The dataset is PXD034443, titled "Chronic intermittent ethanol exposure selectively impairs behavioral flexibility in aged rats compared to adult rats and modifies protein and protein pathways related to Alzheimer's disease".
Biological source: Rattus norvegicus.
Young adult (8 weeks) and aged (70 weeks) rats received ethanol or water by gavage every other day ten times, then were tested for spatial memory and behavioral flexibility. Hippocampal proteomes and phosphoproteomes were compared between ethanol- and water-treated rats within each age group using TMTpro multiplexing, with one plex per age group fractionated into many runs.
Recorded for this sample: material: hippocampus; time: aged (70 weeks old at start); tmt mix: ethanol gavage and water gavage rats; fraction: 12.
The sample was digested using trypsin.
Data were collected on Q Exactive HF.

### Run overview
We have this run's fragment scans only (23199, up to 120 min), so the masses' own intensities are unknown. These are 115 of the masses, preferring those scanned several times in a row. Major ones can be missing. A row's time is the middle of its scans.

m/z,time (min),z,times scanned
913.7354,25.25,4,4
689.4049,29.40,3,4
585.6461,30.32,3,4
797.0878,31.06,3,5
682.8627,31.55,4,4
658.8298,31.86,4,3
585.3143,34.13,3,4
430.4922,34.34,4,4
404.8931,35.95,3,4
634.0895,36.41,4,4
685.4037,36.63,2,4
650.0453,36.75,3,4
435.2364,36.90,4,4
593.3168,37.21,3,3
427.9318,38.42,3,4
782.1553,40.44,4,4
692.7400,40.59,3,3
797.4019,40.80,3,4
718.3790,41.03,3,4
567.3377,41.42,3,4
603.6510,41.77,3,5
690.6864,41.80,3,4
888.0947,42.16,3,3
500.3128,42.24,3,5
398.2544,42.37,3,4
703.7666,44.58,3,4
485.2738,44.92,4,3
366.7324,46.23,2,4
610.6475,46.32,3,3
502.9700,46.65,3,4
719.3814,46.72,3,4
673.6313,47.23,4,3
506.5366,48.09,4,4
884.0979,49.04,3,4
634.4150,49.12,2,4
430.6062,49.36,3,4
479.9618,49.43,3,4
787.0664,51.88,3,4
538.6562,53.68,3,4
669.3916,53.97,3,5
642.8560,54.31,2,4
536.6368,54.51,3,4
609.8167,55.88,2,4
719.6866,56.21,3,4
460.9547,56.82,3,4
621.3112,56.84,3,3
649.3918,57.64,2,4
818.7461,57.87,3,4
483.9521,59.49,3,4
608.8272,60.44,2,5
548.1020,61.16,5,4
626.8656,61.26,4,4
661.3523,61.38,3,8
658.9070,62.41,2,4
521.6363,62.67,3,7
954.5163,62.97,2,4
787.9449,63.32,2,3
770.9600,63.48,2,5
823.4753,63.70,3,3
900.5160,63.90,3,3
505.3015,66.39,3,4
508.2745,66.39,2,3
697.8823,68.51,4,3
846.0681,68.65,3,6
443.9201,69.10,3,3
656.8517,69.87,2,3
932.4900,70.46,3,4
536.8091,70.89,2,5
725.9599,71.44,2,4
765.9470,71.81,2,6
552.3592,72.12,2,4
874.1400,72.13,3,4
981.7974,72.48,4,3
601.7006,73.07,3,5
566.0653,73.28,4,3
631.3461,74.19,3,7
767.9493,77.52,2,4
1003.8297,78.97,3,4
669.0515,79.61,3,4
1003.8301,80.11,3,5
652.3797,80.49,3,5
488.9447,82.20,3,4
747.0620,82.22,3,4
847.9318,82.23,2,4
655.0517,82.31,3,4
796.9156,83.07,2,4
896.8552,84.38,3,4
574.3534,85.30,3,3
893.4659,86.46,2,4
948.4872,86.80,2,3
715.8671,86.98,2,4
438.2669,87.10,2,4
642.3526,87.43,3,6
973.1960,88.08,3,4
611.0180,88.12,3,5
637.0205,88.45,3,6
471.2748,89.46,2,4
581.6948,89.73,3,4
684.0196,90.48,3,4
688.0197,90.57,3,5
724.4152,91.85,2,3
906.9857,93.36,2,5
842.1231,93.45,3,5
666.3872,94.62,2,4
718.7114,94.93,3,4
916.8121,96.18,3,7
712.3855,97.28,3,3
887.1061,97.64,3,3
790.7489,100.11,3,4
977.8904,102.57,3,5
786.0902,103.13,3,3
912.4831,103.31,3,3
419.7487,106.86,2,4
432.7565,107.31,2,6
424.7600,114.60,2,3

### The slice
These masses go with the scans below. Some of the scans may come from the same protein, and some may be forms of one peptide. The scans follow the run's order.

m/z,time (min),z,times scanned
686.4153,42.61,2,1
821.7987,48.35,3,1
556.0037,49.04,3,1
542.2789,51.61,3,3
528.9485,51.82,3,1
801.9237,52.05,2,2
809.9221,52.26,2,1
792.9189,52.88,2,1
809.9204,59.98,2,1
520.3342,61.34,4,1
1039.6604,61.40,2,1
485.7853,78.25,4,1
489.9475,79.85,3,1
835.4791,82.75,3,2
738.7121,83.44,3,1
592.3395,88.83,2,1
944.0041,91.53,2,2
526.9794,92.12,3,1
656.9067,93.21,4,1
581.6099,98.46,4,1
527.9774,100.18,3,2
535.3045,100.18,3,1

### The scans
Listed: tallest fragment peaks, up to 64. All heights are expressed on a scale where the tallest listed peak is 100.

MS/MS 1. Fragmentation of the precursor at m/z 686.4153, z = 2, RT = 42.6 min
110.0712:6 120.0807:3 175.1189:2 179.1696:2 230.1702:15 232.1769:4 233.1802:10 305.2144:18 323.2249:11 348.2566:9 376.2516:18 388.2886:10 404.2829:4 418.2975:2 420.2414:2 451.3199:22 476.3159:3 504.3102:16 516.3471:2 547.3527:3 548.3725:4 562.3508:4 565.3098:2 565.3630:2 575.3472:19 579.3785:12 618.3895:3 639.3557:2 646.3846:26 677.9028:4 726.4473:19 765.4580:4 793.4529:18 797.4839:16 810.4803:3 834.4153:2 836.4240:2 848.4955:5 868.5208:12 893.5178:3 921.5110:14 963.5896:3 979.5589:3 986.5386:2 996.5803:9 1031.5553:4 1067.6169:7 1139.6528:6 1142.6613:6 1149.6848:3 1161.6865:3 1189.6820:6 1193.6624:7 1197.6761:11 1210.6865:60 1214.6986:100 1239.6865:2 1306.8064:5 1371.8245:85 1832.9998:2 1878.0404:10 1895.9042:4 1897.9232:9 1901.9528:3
Rank 1: [TMTpro]-AQAAFQK[TMTpro] (near certain)
Ions assigned: y1 451.3199 | y2 579.3785 | y3 726.4473 | y4 797.4839 | y5 868.5208 | y6 996.5803 | b1 376.2516 | b2 504.3102 | b3 575.3472 | b4 646.3846 | b5 793.4529 | b6 921.5110 | y2-NH3 562.3508 | y6-NH3 979.5589 | a1 348.2566 | a2 476.3159 | a3 547.3527 | a4 618.3895 | a5 765.4580 | a6 893.5178 | p-NH3++ 677.9028 | p 1371.8245 | immonium F 120.0807 | cleaved tag 305.2144

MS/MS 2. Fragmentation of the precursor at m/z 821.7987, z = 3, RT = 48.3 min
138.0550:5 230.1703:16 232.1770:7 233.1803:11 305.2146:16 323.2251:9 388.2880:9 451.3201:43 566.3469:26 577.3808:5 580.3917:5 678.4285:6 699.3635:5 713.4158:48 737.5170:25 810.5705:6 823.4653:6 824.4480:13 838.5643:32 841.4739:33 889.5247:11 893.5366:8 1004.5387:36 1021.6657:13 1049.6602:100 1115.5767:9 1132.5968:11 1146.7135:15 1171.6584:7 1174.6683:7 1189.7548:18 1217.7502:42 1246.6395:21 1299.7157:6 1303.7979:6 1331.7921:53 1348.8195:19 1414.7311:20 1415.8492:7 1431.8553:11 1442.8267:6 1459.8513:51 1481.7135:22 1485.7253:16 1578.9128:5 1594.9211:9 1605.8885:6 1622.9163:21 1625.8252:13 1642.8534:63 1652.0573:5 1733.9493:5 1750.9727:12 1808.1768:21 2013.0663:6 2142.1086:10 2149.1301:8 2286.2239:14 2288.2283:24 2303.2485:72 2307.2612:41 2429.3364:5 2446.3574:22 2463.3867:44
Rank 1: [TMTpro]-K[TMTpro]TPNPANQYQFDK[TMTpro] (near certain)
Ions assigned: y1 451.3201 | y2 566.3469 | y3 713.4158 | y4 841.4739 | y5 1004.5387 | y6 1132.5968 | y7 1246.6395 | y9 1414.7311 | y11 1625.8252 | b1 737.5170 | b2 838.5643 | b4 1049.6602 | b5 1146.7135 | b6 1217.7502 | b7 1331.7921 | b8 1459.8513 | b9 1622.9163 | b10 1750.9727 | b12 2013.0663 | y4-H2O 823.4653 | y4-NH3 824.4480 | y6-NH3 1115.5767 | b8-NH3 1442.8267 | b9-NH3 1605.8885 | b10-NH3 1733.9493 | a2 810.5705 | a4 1021.6657 | a6 1189.7548 | a7 1303.7979 | a8 1431.8553 | a9 1594.9211 | p 2463.3867 | cleaved tag 305.2146

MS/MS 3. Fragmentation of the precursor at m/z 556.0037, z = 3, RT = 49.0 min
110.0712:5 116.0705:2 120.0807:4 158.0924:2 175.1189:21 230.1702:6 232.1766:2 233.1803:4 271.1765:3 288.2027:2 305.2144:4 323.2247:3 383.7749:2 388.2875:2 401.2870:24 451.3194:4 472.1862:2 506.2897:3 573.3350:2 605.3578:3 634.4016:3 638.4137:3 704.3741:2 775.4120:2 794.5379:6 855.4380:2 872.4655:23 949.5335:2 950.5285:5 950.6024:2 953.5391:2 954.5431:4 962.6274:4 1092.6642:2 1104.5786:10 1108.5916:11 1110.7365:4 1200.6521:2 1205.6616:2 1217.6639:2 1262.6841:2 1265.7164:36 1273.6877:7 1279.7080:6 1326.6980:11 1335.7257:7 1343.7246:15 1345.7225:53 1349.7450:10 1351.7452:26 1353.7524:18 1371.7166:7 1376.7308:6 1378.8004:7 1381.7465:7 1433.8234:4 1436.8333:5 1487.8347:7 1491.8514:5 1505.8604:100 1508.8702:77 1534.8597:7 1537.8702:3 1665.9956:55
Rank 1: [TMTpro]-GK[TMTpro]PAMGDIIR (near certain)
Ions assigned: y1 175.1189 | y2 288.2027 | y3 401.2870 | y5 573.3350 | y6 704.3741 | y7 775.4120 | y8 872.4655 | b2 794.5379 | b4 962.6274 | b7 1265.7164 | b8 1378.8004 | y1-NH3 158.0924 | y2-NH3 271.1765 | y8-NH3 855.4380 | p 1665.9956 | internal PAMGD 472.1862 | cleaved tag 305.2144

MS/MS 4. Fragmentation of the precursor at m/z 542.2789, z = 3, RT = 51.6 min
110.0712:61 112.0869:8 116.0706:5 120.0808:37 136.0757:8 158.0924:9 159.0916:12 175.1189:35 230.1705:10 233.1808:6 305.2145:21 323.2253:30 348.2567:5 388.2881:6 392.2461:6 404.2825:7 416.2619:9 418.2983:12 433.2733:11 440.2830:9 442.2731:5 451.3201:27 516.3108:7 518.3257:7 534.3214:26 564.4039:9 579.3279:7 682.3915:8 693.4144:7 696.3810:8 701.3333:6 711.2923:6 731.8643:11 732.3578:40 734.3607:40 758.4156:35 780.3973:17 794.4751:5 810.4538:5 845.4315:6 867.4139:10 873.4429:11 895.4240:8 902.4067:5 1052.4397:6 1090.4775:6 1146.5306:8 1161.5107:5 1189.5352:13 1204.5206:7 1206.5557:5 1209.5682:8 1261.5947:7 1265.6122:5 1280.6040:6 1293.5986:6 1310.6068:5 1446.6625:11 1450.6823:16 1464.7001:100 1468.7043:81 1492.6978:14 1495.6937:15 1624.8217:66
Rank 1: [TMTpro]-VNPDDVGGEALGR plus a sodium ion in place of a proton (+21.982 Da), site not determined (very likely)
Ions assigned: y1 175.1189 | y4 416.2619 | y8 758.4156 | y9 873.4429 | b1 404.2825 | b2 518.3257 | b5 867.4139 | b9 1209.5682 | b10 1280.6040 | y1-NH3 158.0924 | y11-NH3 1090.4775 | y12-NH3 1204.5206 | p 1624.8217 | immonium R-NH3 112.0869 | cleaved tag 305.2145

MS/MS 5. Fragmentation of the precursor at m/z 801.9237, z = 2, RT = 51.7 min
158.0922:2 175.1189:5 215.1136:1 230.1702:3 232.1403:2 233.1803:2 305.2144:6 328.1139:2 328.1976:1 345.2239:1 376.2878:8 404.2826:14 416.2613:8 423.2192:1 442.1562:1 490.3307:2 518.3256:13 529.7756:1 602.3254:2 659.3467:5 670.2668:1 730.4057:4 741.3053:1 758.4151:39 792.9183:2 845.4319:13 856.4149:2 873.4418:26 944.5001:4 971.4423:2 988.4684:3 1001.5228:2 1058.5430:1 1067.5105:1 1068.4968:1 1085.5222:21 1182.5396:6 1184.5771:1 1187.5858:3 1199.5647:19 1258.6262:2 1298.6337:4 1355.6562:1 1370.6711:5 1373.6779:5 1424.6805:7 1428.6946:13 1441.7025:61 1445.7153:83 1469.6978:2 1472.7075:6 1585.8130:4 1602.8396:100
Relative to scan 4, this peptide measures about 21.98 Da lighter. Shared peaks include scan 4's b1, b2, y1, y4, y8 and y9. Moved by the same mass: scan 4's b5 to 845.4319, b9 to 1187.5858, b10 to 1258.6262.
Rank 1: [TMTpro]-VNPDDVGGEALGR (near certain)
Ions assigned: y1 175.1189 | y2 232.1403 | y3 345.2239 | y4 416.2613 | y6 602.3254 | y7 659.3467 | y8 758.4151 | y9 873.4418 | y10 988.4684 | y11 1085.5222 | y12 1199.5647 | b1 404.2826 | b2 518.3256 | b4 730.4057 | b5 845.4319 | b6 944.5001 | b7 1001.5228 | b8 1058.5430 | b9 1187.5858 | b10 1258.6262 | y1-NH3 158.0922 | y2-NH3 215.1136 | y3-NH3 328.1976 | y9-NH3 856.4149 | y10-NH3 971.4423 | y11-H2O 1067.5105 | y11-NH3 1068.4968 | y12-NH3 1182.5396 | a1 376.2878 | a2 490.3307 | p-H2O++ 792.9183 | p 1602.8396 | internal PDD 328.1139 | internal NPDD 442.1562 | cleaved tag 305.2144

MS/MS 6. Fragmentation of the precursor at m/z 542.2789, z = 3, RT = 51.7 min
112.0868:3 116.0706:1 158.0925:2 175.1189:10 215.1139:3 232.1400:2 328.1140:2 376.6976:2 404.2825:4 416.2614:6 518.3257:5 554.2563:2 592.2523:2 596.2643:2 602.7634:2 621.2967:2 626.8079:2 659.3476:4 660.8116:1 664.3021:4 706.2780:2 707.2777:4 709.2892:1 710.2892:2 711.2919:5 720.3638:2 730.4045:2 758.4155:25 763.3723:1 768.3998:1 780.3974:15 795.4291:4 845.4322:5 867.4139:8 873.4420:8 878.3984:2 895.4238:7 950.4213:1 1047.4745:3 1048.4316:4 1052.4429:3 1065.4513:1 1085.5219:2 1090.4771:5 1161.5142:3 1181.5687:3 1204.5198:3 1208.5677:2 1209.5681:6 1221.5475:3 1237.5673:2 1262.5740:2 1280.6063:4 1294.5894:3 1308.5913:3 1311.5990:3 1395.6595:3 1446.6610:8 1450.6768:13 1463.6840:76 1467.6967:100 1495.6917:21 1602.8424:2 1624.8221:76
Same precursor as scan 4 and at about the same time. The peaks in common include scan 4's b2, b5, b9, b10, y1, y4, y8 and y9.
Rank 1: [TMTpro]-VNPDDVGGEALGR and a sodium ion in place of a proton (+21.982 Da), position not fixed by the fragments (very likely)
Ions assigned: y1 175.1189 | y2 232.1400 | y4 416.2614 | y7 659.3476 | y8 758.4155 | y9 873.4420 | y11++ 554.2563 | y12 1221.5475 | b1 404.2825 | b2 518.3257 | b5 867.4139 | b9 1209.5681 | b10 1280.6063 | y1-NH3 158.0925 | y2-NH3 215.1139 | y11-NH3 1090.4771 | y12-NH3 1204.5198 | y12-NH3++ 602.7634 | a9 1181.5687 | p 1624.8221 | immonium R-NH3 112.0868

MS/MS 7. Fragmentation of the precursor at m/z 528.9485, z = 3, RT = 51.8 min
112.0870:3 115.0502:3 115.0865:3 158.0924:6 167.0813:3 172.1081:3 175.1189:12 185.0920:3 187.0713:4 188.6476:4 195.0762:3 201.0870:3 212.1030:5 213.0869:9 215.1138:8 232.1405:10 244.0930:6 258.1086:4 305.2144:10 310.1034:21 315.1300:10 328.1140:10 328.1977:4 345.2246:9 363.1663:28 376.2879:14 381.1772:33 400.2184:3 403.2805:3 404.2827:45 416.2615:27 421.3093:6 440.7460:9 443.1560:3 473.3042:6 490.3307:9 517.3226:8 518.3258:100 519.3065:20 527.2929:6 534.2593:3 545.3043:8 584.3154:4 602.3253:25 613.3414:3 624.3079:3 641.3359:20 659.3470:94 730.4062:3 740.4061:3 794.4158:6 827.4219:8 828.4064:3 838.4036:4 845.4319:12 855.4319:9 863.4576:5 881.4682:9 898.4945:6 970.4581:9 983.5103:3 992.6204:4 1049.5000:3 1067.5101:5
Rank 1: none found

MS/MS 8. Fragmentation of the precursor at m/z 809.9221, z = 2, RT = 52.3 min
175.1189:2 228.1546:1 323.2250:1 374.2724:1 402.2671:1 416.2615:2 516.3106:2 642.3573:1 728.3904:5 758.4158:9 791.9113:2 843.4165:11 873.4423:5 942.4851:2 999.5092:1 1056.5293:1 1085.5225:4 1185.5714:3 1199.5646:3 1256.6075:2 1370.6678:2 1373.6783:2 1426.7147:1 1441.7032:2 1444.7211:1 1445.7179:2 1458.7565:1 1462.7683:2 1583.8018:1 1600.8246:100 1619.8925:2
Rank 1: no confident match

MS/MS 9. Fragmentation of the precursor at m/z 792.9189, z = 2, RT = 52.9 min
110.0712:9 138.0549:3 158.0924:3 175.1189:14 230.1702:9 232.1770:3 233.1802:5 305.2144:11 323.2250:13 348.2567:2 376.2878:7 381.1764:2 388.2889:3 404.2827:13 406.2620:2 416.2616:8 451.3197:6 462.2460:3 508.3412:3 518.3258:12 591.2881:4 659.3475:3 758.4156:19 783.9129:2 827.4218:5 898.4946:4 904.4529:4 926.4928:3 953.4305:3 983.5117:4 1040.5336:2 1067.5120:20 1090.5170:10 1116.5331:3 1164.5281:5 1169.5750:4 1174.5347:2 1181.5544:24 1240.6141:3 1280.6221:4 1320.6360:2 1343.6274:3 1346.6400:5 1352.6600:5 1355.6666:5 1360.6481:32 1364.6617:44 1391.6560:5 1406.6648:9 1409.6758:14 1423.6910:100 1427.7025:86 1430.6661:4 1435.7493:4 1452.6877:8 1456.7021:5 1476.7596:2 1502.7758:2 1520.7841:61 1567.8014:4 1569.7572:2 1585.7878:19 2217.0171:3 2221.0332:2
Rank 1: [TMTpro]-VNPD[Dehydrated]DVGGEALGR (toss-up) / [TMTpro]-VNPDD[Dehydrated]VGGEALGR (toss-up)
Ions assigned under the best match: y1 175.1189 | y4 416.2616 | y7 659.3475 | y8 758.4156 | y11 1067.5120 | y12 1181.5544 | b1 404.2827 | b2 518.3258 | b5 827.4218 | b6 926.4928 | b7 983.5117 | b8 1040.5336 | b9 1169.5750 | b10 1240.6141 | y1-NH3 158.0924 | y10-NH3 953.4305 | y12-NH3 1164.5281 | a1 376.2878 | a6 898.4946 | p-H2O++ 783.9129 | cleaved tag 305.2144

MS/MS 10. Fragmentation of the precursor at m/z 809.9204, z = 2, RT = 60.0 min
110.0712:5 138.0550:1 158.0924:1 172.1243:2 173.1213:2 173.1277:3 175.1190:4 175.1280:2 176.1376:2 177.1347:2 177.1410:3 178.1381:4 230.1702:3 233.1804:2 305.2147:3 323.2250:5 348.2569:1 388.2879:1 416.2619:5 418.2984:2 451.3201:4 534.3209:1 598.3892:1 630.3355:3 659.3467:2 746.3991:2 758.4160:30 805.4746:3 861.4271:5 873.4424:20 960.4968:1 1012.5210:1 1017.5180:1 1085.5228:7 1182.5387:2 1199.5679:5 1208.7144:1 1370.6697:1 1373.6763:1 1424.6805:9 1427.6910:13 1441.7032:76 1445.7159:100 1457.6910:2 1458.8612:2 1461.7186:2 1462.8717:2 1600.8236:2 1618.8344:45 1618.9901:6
Rank 1: unidentified

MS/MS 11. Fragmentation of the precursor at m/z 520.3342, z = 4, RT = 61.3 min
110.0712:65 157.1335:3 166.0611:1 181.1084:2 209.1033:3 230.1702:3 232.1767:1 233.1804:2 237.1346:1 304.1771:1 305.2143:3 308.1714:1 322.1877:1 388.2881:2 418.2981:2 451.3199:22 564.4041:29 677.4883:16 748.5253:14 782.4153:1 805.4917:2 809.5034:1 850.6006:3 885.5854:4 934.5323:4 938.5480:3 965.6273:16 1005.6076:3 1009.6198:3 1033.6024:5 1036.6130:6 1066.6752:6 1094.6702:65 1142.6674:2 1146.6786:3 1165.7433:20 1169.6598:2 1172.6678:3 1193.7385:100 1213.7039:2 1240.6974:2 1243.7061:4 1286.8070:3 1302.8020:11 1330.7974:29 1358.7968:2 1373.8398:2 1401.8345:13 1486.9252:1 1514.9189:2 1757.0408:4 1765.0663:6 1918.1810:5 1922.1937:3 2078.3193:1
Rank 1: [TMTpro]-LK[TMTpro]DEVHAILK[TMTpro] (near certain)
Ions assigned: y1 451.3199 | y2 564.4041 | y3 677.4883 | y4 748.5253 | y5 885.5854 | b1 418.2981 | b2 850.6006 | b3 965.6273 | b4 1094.6702 | b5 1193.7385 | b6 1330.7974 | b7 1401.8345 | b8 1514.9189 | a4 1066.6752 | a5 1165.7433 | a6 1302.8020 | a7 1373.8398 | a8 1486.9252 | p 2078.3193 | internal HA-CO 181.1084 | internal HA 209.1033 | internal VH 237.1346 | internal VHA 308.1714 | internal HAI 322.1877 | immonium H 110.0712 | cleaved tag 305.2143

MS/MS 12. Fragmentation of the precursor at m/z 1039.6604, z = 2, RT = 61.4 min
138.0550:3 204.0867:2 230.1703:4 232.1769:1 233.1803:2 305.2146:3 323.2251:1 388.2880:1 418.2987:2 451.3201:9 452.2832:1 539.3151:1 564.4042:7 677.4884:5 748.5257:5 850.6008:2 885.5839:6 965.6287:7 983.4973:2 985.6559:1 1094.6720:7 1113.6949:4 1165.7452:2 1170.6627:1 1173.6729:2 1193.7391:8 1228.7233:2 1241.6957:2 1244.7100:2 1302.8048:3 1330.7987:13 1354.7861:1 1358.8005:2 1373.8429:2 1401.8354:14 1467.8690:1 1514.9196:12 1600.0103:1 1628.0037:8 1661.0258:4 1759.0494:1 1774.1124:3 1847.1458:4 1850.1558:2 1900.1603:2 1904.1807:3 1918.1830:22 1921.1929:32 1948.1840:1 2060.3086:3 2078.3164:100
Same neutral mass as scan 11, in a different charge state and at about the same time. Recurring here: scan 11's b6, b7, b8, y1, y2, y3, y4 and y5.
Rank 1: [TMTpro]-LK[TMTpro]DEVHAILK[TMTpro] (near certain)
Ions assigned: y1 451.3201 | y2 564.4042 | y3 677.4884 | y4 748.5257 | y5 885.5839 | y7 1113.6949 | y8 1228.7233 | y9 1661.0258 | b1 418.2987 | b2 850.6008 | b3 965.6287 | b4 1094.6720 | b5 1193.7391 | b6 1330.7987 | b7 1401.8354 | b8 1514.9196 | b9 1628.0037 | a5 1165.7452 | a6 1302.8048 | a7 1373.8429 | a9 1600.0103 | p 2078.3164 | cleaved tag 305.2146

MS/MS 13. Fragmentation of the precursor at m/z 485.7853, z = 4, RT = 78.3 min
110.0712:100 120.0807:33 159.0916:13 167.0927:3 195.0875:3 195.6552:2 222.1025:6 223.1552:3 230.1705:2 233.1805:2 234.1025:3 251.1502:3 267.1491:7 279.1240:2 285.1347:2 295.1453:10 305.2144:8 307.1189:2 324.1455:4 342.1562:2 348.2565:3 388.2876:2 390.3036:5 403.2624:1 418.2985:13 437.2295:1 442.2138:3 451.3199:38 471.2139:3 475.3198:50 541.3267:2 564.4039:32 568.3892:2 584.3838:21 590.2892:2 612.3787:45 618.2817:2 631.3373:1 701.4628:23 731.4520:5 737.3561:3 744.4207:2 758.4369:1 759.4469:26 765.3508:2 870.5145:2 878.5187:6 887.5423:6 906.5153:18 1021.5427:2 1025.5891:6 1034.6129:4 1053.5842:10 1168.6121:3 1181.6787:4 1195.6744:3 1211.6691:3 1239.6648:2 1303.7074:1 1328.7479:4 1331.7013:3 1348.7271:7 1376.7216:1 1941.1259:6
Rank 1: [TMTpro]-IGHFFFWHLK[TMTpro] (near certain)
Ions assigned: y1 451.3199 | y2 564.4039 | y3 701.4628 | y4 887.5423 | y5 1034.6129 | y6 1181.6787 | y7 1328.7479 | b1 418.2985 | b2 475.3198 | b3 612.3787 | b4 759.4469 | b5 906.5153 | b6 1053.5842 | b7 1239.6648 | b8 1376.7216 | y4-NH3 870.5145 | a1 390.3036 | a3 584.3838 | a4 731.4520 | a5 878.5187 | a6 1025.5891 | a7 1211.6691 | a8 1348.7271 | internal GH-CO 167.0927 | internal GH 195.0875 | internal HL-CO 223.1552 | internal HL 251.1502 | internal FF-CO 267.1491 | internal HF 285.1347 | internal FF 295.1453 | internal WH 324.1455 | internal GHF 342.1562 | internal WHL 437.2295 | internal FFF 442.2138 | internal FWH 471.2139 | internal FFWH 618.2817 | immonium H 110.0712 | immonium F 120.0807 | immonium W 159.0916 | cleaved tag 305.2144

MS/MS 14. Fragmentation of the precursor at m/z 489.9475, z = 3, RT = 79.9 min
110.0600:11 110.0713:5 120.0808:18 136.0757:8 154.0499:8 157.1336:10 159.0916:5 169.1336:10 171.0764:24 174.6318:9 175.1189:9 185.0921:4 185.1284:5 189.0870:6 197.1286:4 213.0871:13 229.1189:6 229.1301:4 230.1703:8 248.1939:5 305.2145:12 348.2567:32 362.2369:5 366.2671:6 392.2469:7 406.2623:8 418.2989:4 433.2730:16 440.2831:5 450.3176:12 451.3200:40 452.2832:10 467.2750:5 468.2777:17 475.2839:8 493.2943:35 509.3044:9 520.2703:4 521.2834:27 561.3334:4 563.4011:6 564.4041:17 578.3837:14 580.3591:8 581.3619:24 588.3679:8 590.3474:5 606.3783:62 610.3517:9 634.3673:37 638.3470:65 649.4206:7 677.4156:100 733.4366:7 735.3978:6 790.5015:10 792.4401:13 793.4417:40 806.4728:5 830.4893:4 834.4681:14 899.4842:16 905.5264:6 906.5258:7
Rank 1: [TMTpro]-FGEPVLAGFAR (near certain)
Ions assigned: y1 175.1189 | y5 521.2834 | y6 634.3673 | y7 733.4366 | y8 830.4893 | b1 452.2832 | b2 509.3044 | b3 638.3470 | b4 735.3978 | b5 834.4681 | y2-NH3 229.1301 | a3 610.3517 | a5 806.4728 | immonium F 120.0808 | cleaved tag 305.2145

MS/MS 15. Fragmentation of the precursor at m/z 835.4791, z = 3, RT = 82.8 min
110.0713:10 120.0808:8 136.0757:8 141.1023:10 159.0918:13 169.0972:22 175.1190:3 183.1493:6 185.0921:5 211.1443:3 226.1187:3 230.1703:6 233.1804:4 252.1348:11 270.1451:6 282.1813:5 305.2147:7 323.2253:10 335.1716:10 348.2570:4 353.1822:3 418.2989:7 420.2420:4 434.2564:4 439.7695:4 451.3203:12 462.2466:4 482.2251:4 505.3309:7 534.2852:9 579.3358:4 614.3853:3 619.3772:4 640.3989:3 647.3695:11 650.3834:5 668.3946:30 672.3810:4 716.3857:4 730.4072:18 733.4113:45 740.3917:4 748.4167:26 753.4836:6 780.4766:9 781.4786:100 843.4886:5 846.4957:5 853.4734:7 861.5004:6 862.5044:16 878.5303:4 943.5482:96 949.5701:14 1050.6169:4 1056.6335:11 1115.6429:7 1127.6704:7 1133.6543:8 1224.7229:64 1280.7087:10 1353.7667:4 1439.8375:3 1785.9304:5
Rank 1: [TMTpro]-LSYLPATTEPALPIPGHGLPR (near certain)
Ions assigned: y1 175.1190 | y5 579.3358 | y7 733.4113 | y8 846.4957 | y9 943.5482 | y10 1056.6335 | y11 1127.6704 | y12 1224.7229 | y13 1353.7667 | b1 418.2989 | b2 505.3309 | b3 668.3946 | b4 781.4786 | b5 878.5303 | b6 949.5701 | b7 1050.6169 | b9 1280.7087 | y7-NH3 716.3857 | y17-H2O++ 853.4734 | b3-H2O 650.3834 | b8-H2O 1133.6543 | a3 640.3989 | a4 753.4836 | internal PA-CO 141.1023 | internal PA 169.0972 | internal LP-CO 183.1493 | internal LP 211.1443 | internal PAT-H2O 252.1348 | internal PAT 270.1451 | internal LPA 282.1813 | internal PGHGL 462.2466 | immonium H 110.0713 | immonium Y 136.0757 | cleaved tag 305.2147

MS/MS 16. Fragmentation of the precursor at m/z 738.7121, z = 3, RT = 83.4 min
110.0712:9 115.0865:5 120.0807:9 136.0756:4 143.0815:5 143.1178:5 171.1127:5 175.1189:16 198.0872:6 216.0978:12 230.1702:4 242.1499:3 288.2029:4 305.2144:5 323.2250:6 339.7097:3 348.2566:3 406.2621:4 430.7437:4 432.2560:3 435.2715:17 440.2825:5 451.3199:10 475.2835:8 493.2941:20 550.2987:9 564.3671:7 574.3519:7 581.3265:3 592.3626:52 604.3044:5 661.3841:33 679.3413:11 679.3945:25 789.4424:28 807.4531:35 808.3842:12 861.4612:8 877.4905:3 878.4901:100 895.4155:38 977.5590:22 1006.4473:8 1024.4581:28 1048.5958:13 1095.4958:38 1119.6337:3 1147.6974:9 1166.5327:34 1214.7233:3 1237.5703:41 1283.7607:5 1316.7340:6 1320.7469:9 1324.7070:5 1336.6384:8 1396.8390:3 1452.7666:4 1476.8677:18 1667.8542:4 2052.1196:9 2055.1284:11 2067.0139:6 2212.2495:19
Rank 1: [TMTpro]-TSVSQAVAAAESEEDFLR (near certain)
Ions assigned: y1 175.1189 | y2 288.2029 | y3 435.2715 | y4 550.2987 | y5 679.3413 | y6 808.3842 | y7 895.4155 | y8 1024.4581 | y9 1095.4958 | y10 1166.5327 | y11 1237.5703 | y12 1336.6384 | b1 406.2621 | b2 493.2941 | b3 592.3626 | b4 679.3945 | b5 807.4531 | b6 878.4901 | b7 977.5590 | b8 1048.5958 | b9 1119.6337 | y8-H2O 1006.4473 | b2-H2O 475.2835 | b3-H2O 574.3519 | b4-H2O 661.3841 | b5-H2O 789.4424 | b6-NH3 861.4612 | a3 564.3671 | internal AA-CO 115.0865 | internal AA 143.0815 | internal AV-CO 143.1178 | internal AV 171.1127 | internal SQ-H2O 198.0872 | internal SQ 216.0978 | internal AVA 242.1499 | immonium F 120.0807 | cleaved tag 305.2144

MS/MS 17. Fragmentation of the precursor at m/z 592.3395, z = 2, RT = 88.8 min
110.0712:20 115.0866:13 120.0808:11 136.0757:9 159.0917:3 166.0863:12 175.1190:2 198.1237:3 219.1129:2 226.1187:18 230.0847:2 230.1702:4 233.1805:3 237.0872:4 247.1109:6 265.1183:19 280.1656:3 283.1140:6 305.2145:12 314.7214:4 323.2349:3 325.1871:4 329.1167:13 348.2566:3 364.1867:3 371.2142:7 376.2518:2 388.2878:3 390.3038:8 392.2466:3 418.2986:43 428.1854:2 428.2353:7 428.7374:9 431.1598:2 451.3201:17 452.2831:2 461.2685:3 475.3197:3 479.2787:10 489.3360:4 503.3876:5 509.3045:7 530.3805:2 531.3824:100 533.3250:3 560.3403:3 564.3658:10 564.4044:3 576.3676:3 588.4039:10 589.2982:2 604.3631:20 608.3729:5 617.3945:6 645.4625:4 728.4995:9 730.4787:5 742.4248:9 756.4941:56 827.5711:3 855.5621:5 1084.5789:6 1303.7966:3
Rank 1: [TMTpro]-LLPQVM[Oxidation]Y (very likely)
Ions assigned: y2 329.1167 | y3 428.1854 | b1 418.2986 | b2 531.3824 | b4 756.4941 | b5 855.5621 | y2-CH4SO 265.1183 | y3-CH4SO 364.1867 | y5-CH4SO 589.2982 | a1 390.3038 | a2 503.3876 | a4 728.4995 | a5 827.5711 | p-CH4SO++ 560.3403 | internal PQ-CO 198.1237 | internal PQ 226.1187 | internal VM[Oxidation] 247.1109 | internal PQV 325.1871 | immonium Y 136.0757 | cleaved tag 305.2145

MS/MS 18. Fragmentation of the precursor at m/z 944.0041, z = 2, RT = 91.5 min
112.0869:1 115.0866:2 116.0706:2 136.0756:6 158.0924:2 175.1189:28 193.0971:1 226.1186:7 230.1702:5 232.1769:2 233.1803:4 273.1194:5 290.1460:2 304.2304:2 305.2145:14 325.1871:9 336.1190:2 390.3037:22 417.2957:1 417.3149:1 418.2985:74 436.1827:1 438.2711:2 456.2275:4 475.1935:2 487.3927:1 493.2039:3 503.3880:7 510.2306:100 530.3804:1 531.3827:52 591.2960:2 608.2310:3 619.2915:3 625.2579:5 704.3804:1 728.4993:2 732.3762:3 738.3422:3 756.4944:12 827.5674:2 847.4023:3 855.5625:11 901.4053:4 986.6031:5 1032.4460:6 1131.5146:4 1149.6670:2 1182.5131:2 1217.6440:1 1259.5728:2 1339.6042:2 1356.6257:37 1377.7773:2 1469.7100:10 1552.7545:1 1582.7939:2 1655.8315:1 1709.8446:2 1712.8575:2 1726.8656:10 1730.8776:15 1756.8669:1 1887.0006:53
Against scan 17, the neutral mass is about 703.33 Da heavier. The peaks in common include scan 17's b1, b2, b4 and b5. Moved by the same mass: that scan's y2 to 1032.4460 (y8 here), y3 to 1131.5146 (y9 here).
Rank 1: [TMTpro]-LLPQVMYLDGYDR (near certain)
Ions assigned: y1 175.1189 | y2 290.1460 | y4 510.2306 | y5 625.2579 | y6 738.3422 | y7 901.4053 | y8 1032.4460 | y9 1131.5146 | y10 1259.5728 | y11 1356.6257 | y12 1469.7100 | b1 418.2985 | b2 531.3827 | b4 756.4944 | b5 855.5625 | b6 986.6031 | b7 1149.6670 | b9 1377.7773 | y1-NH3 158.0924 | y2-NH3 273.1194 | y3-NH3 436.1827 | y4-NH3 493.2039 | y5-NH3 608.2310 | y11-NH3 1339.6042 | a1 390.3037 | a2 503.3880 | a4 728.4993 | a5 827.5674 | p 1887.0006 | internal PQ 226.1186 | internal PQV 325.1871 | internal DGY 336.1190 | internal LPQV 438.2711 | internal PQVM 456.2275 | internal PQVMY 619.2915 | internal PQVMYL 732.3762 | immonium R-NH3 112.0869 | immonium Y 136.0756 | cleaved tag 305.2145

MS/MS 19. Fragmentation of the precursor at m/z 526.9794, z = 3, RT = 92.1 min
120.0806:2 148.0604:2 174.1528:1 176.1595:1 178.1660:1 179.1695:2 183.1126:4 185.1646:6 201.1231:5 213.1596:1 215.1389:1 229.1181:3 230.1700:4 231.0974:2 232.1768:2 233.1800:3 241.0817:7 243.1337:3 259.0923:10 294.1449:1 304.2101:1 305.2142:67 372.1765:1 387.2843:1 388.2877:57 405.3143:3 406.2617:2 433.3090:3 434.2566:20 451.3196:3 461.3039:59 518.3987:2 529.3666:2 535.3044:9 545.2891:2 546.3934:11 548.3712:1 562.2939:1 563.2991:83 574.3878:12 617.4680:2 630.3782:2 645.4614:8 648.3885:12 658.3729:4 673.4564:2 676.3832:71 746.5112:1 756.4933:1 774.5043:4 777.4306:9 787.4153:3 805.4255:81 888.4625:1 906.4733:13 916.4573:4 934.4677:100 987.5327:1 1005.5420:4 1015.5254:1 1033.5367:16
Rank 1: none found

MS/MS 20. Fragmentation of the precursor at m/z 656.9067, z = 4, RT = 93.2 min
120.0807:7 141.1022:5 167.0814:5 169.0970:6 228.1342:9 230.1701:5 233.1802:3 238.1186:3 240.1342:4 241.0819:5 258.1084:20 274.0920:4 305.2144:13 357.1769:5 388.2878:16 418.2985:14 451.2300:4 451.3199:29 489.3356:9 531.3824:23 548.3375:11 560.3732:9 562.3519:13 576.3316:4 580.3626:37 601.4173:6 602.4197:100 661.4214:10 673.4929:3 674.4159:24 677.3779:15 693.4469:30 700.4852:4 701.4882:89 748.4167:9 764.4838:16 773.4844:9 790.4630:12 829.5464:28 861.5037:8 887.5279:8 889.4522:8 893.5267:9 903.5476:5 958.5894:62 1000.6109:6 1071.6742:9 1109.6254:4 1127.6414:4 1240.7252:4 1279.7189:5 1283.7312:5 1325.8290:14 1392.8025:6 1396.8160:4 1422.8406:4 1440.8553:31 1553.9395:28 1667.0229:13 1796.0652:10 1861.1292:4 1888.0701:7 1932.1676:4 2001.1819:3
Rank 1: [TMTpro]-LLAVQELLDK[TMTpro]EALEK[TMTpro] (near certain)
Ions assigned: y1 451.3199 | y2 580.3626 | y3 693.4469 | y4 764.4838 | y5 893.5267 | y6 1325.8290 | y7 1440.8553 | y8 1553.9395 | y9 1667.0229 | y10 1796.0652 | b1 418.2985 | b2 531.3824 | b3 602.4197 | b4 701.4882 | b5 829.5464 | b6 958.5894 | b7 1071.6742 | b11 1861.1292 | b12 1932.1676 | y2-H2O 562.3519 | y7-H2O 1422.8406 | a4 673.4929 | internal VQ 228.1342 | internal QE 258.1084 | internal VQE 357.1769 | internal DK[TMTpro] 548.3375 | internal LDK[TMTpro] 661.4214 | internal DK[TMTpro]E 677.3779 | internal DK[TMTpro]EA 748.4167 | internal LDK[TMTpro]E 790.4630 | cleaved tag 305.2144

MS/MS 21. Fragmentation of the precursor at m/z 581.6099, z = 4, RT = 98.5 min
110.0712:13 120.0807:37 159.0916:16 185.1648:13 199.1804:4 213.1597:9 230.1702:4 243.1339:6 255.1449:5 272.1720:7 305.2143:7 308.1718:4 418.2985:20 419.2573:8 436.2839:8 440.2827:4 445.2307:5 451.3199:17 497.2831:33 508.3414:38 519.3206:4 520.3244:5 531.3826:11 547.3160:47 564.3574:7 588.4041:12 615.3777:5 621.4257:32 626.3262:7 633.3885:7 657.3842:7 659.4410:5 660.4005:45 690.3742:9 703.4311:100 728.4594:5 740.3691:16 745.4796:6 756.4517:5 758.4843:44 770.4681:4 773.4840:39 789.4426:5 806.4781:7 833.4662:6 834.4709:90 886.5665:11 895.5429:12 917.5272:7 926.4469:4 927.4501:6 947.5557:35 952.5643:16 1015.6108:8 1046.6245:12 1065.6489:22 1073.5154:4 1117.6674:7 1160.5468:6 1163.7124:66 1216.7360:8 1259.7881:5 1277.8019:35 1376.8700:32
Rank 1: [TMTpro]-LLGN[Deamidated]MIVIVLGHHLGK[TMTpro] (near certain)
Ions assigned: y1 451.3199 | y2 508.3414 | y3 621.4257 | y4 758.4843 | y5 895.5429 | y6 952.5643 | y7 1065.6489 | y9 1277.8019 | y10 1376.8700 | y11++ 745.4796 | b1 418.2985 | b2 531.3826 | b3 588.4041 | b4 703.4311 | b5 834.4709 | b6 947.5557 | b7 1046.6245 | a5 806.4781 | internal IV-CO 185.1648 | internal IV 213.1597 | internal LGH 308.1718 | internal LGHH 445.2307 | immonium H 110.0712 | cleaved tag 305.2143

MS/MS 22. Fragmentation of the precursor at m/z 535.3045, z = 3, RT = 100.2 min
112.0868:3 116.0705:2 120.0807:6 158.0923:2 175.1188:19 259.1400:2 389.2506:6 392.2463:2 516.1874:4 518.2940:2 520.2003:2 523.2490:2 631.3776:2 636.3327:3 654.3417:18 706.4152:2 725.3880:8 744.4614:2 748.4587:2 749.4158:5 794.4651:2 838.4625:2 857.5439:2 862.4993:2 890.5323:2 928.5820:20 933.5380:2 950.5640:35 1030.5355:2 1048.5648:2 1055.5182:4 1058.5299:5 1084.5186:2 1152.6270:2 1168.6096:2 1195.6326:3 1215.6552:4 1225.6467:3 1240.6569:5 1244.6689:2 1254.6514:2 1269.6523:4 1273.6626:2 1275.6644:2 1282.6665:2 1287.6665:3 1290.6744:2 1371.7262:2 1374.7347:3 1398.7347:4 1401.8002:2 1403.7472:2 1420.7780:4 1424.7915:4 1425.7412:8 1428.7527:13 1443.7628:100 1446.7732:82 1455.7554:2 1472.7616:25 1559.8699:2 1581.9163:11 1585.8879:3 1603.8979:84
Rank 1: [TMTpro]-SFDALLIELTR with a sodium ion in place of a proton (+21.982 Da) (unlocalised) (toss-up)
Ions assigned: y1 175.1188 | y3 389.2506 | y4 518.2940 | y5 631.3776 | y6 744.4614 | y7 857.5439 | y8 928.5820 | b1 392.2463 | b8 1215.6552 | y1-NH3 158.0923 | y2-NH3 259.1400 | y9-NH3 1048.5648 | y10-NH3 1195.6326 | p 1603.8979 | immonium R-NH3 112.0868 | immonium F 120.0807

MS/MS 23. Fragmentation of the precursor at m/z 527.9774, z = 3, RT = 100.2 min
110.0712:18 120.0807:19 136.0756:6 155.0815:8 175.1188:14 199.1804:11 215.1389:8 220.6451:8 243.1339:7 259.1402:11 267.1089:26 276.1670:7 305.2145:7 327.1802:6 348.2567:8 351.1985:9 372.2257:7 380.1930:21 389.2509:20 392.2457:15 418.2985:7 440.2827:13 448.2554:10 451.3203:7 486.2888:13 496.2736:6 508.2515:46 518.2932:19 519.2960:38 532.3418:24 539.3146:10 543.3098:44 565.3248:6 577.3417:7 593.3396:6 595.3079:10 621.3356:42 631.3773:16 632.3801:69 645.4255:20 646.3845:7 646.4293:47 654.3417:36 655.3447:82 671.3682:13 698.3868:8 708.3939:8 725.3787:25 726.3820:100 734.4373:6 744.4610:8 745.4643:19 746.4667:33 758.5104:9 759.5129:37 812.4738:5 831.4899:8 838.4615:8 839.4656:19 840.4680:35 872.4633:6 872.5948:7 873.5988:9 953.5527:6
Rank 1: [TMTpro]-SFDALLIELTR (near certain)
Ions assigned: y1 175.1188 | y2 276.1670 | y3 389.2509 | y4 518.2932 | y5 631.3773 | y6 744.4610 | b1 392.2457 | b2 539.3146 | b3 654.3417 | b4 725.3787 | b5 838.4615 | y2-NH3 259.1402 | y3-NH3 372.2257 | immonium F 120.0807 | cleaved tag 305.2145

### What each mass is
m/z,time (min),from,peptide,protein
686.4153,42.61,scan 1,[TMTpro]-AQAAFQK[TMTpro],Hbb (or a close relative)
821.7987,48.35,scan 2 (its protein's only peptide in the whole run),[TMTpro]-K[TMTpro]TPNPANQYQFDK[TMTpro],Thoc5 (rests on one peptide)
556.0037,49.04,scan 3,[TMTpro]-GK[TMTpro]PAMGDIIR,Nufip2
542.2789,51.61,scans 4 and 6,"[TMTpro]-VNPDDVGGEALGR plus a sodium ion in place of a proton (+21.982 Da), site not determined",Hbb (or a close relative)
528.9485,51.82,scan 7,unlabelled,-
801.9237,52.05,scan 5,[TMTpro]-VNPDDVGGEALGR,Hbb (or a close relative)
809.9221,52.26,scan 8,unlabelled,-
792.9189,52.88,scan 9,[TMTpro]-VNPD[Dehydrated]DVGGEALGR (site uncertain),Hbb (or a close relative)
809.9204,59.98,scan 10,unlabelled,-
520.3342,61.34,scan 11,[TMTpro]-LK[TMTpro]DEVHAILK[TMTpro],Elp1
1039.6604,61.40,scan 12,[TMTpro]-LK[TMTpro]DEVHAILK[TMTpro],Elp1
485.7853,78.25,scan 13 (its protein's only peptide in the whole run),[TMTpro]-IGHFFFWHLK[TMTpro],Pik3ca (rests on one peptide)
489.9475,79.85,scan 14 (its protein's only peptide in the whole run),[TMTpro]-FGEPVLAGFAR,Pfas (rests on one peptide)
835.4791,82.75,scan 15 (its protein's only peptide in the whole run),[TMTpro]-LSYLPATTEPALPIPGHGLPR,Sphk2 (rests on one peptide)
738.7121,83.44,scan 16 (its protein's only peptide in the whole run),[TMTpro]-TSVSQAVAAAESEEDFLR,Tpgs1 (rests on one peptide)
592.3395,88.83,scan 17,[TMTpro]-LLPQVM[Oxidation]Y,Anp32a
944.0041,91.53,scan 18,[TMTpro]-LLPQVMYLDGYDR,Anp32a
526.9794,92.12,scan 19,unlabelled,-
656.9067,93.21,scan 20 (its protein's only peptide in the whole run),[TMTpro]-LLAVQELLDK[TMTpro]EALEK[TMTpro],Eepd1 (rests on one peptide)
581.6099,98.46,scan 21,[TMTpro]-LLGN[Deamidated]MIVIVLGHHLGK[TMTpro],Hbb (or a close relative)
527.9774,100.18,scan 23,[TMTpro]-SFDALLIELTR,Dclk2
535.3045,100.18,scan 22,"[TMTpro]-SFDALLIELTR, carrying a sodium ion in place of a proton (+21.982 Da) at an undetermined site (only a guess)","Dclk2, if the peptide is right"

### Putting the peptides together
- Scans 1, 4, 5, 6, 9 and 21: 3 peptides of Hemoglobin subunit beta-1 (Hbb, P02091). These scans cover residues 19-31, 106-121 and 127-133 of its 147 residues. 2 of the peptides could also come from a close relative.
- Scans 17 and 18: 2 peptides of Acidic leucine-rich nuclear phosphoprotein 32 family member (Anp32a, A0ABK0L5R2). These scans cover residues 193-205 of its 302 residues.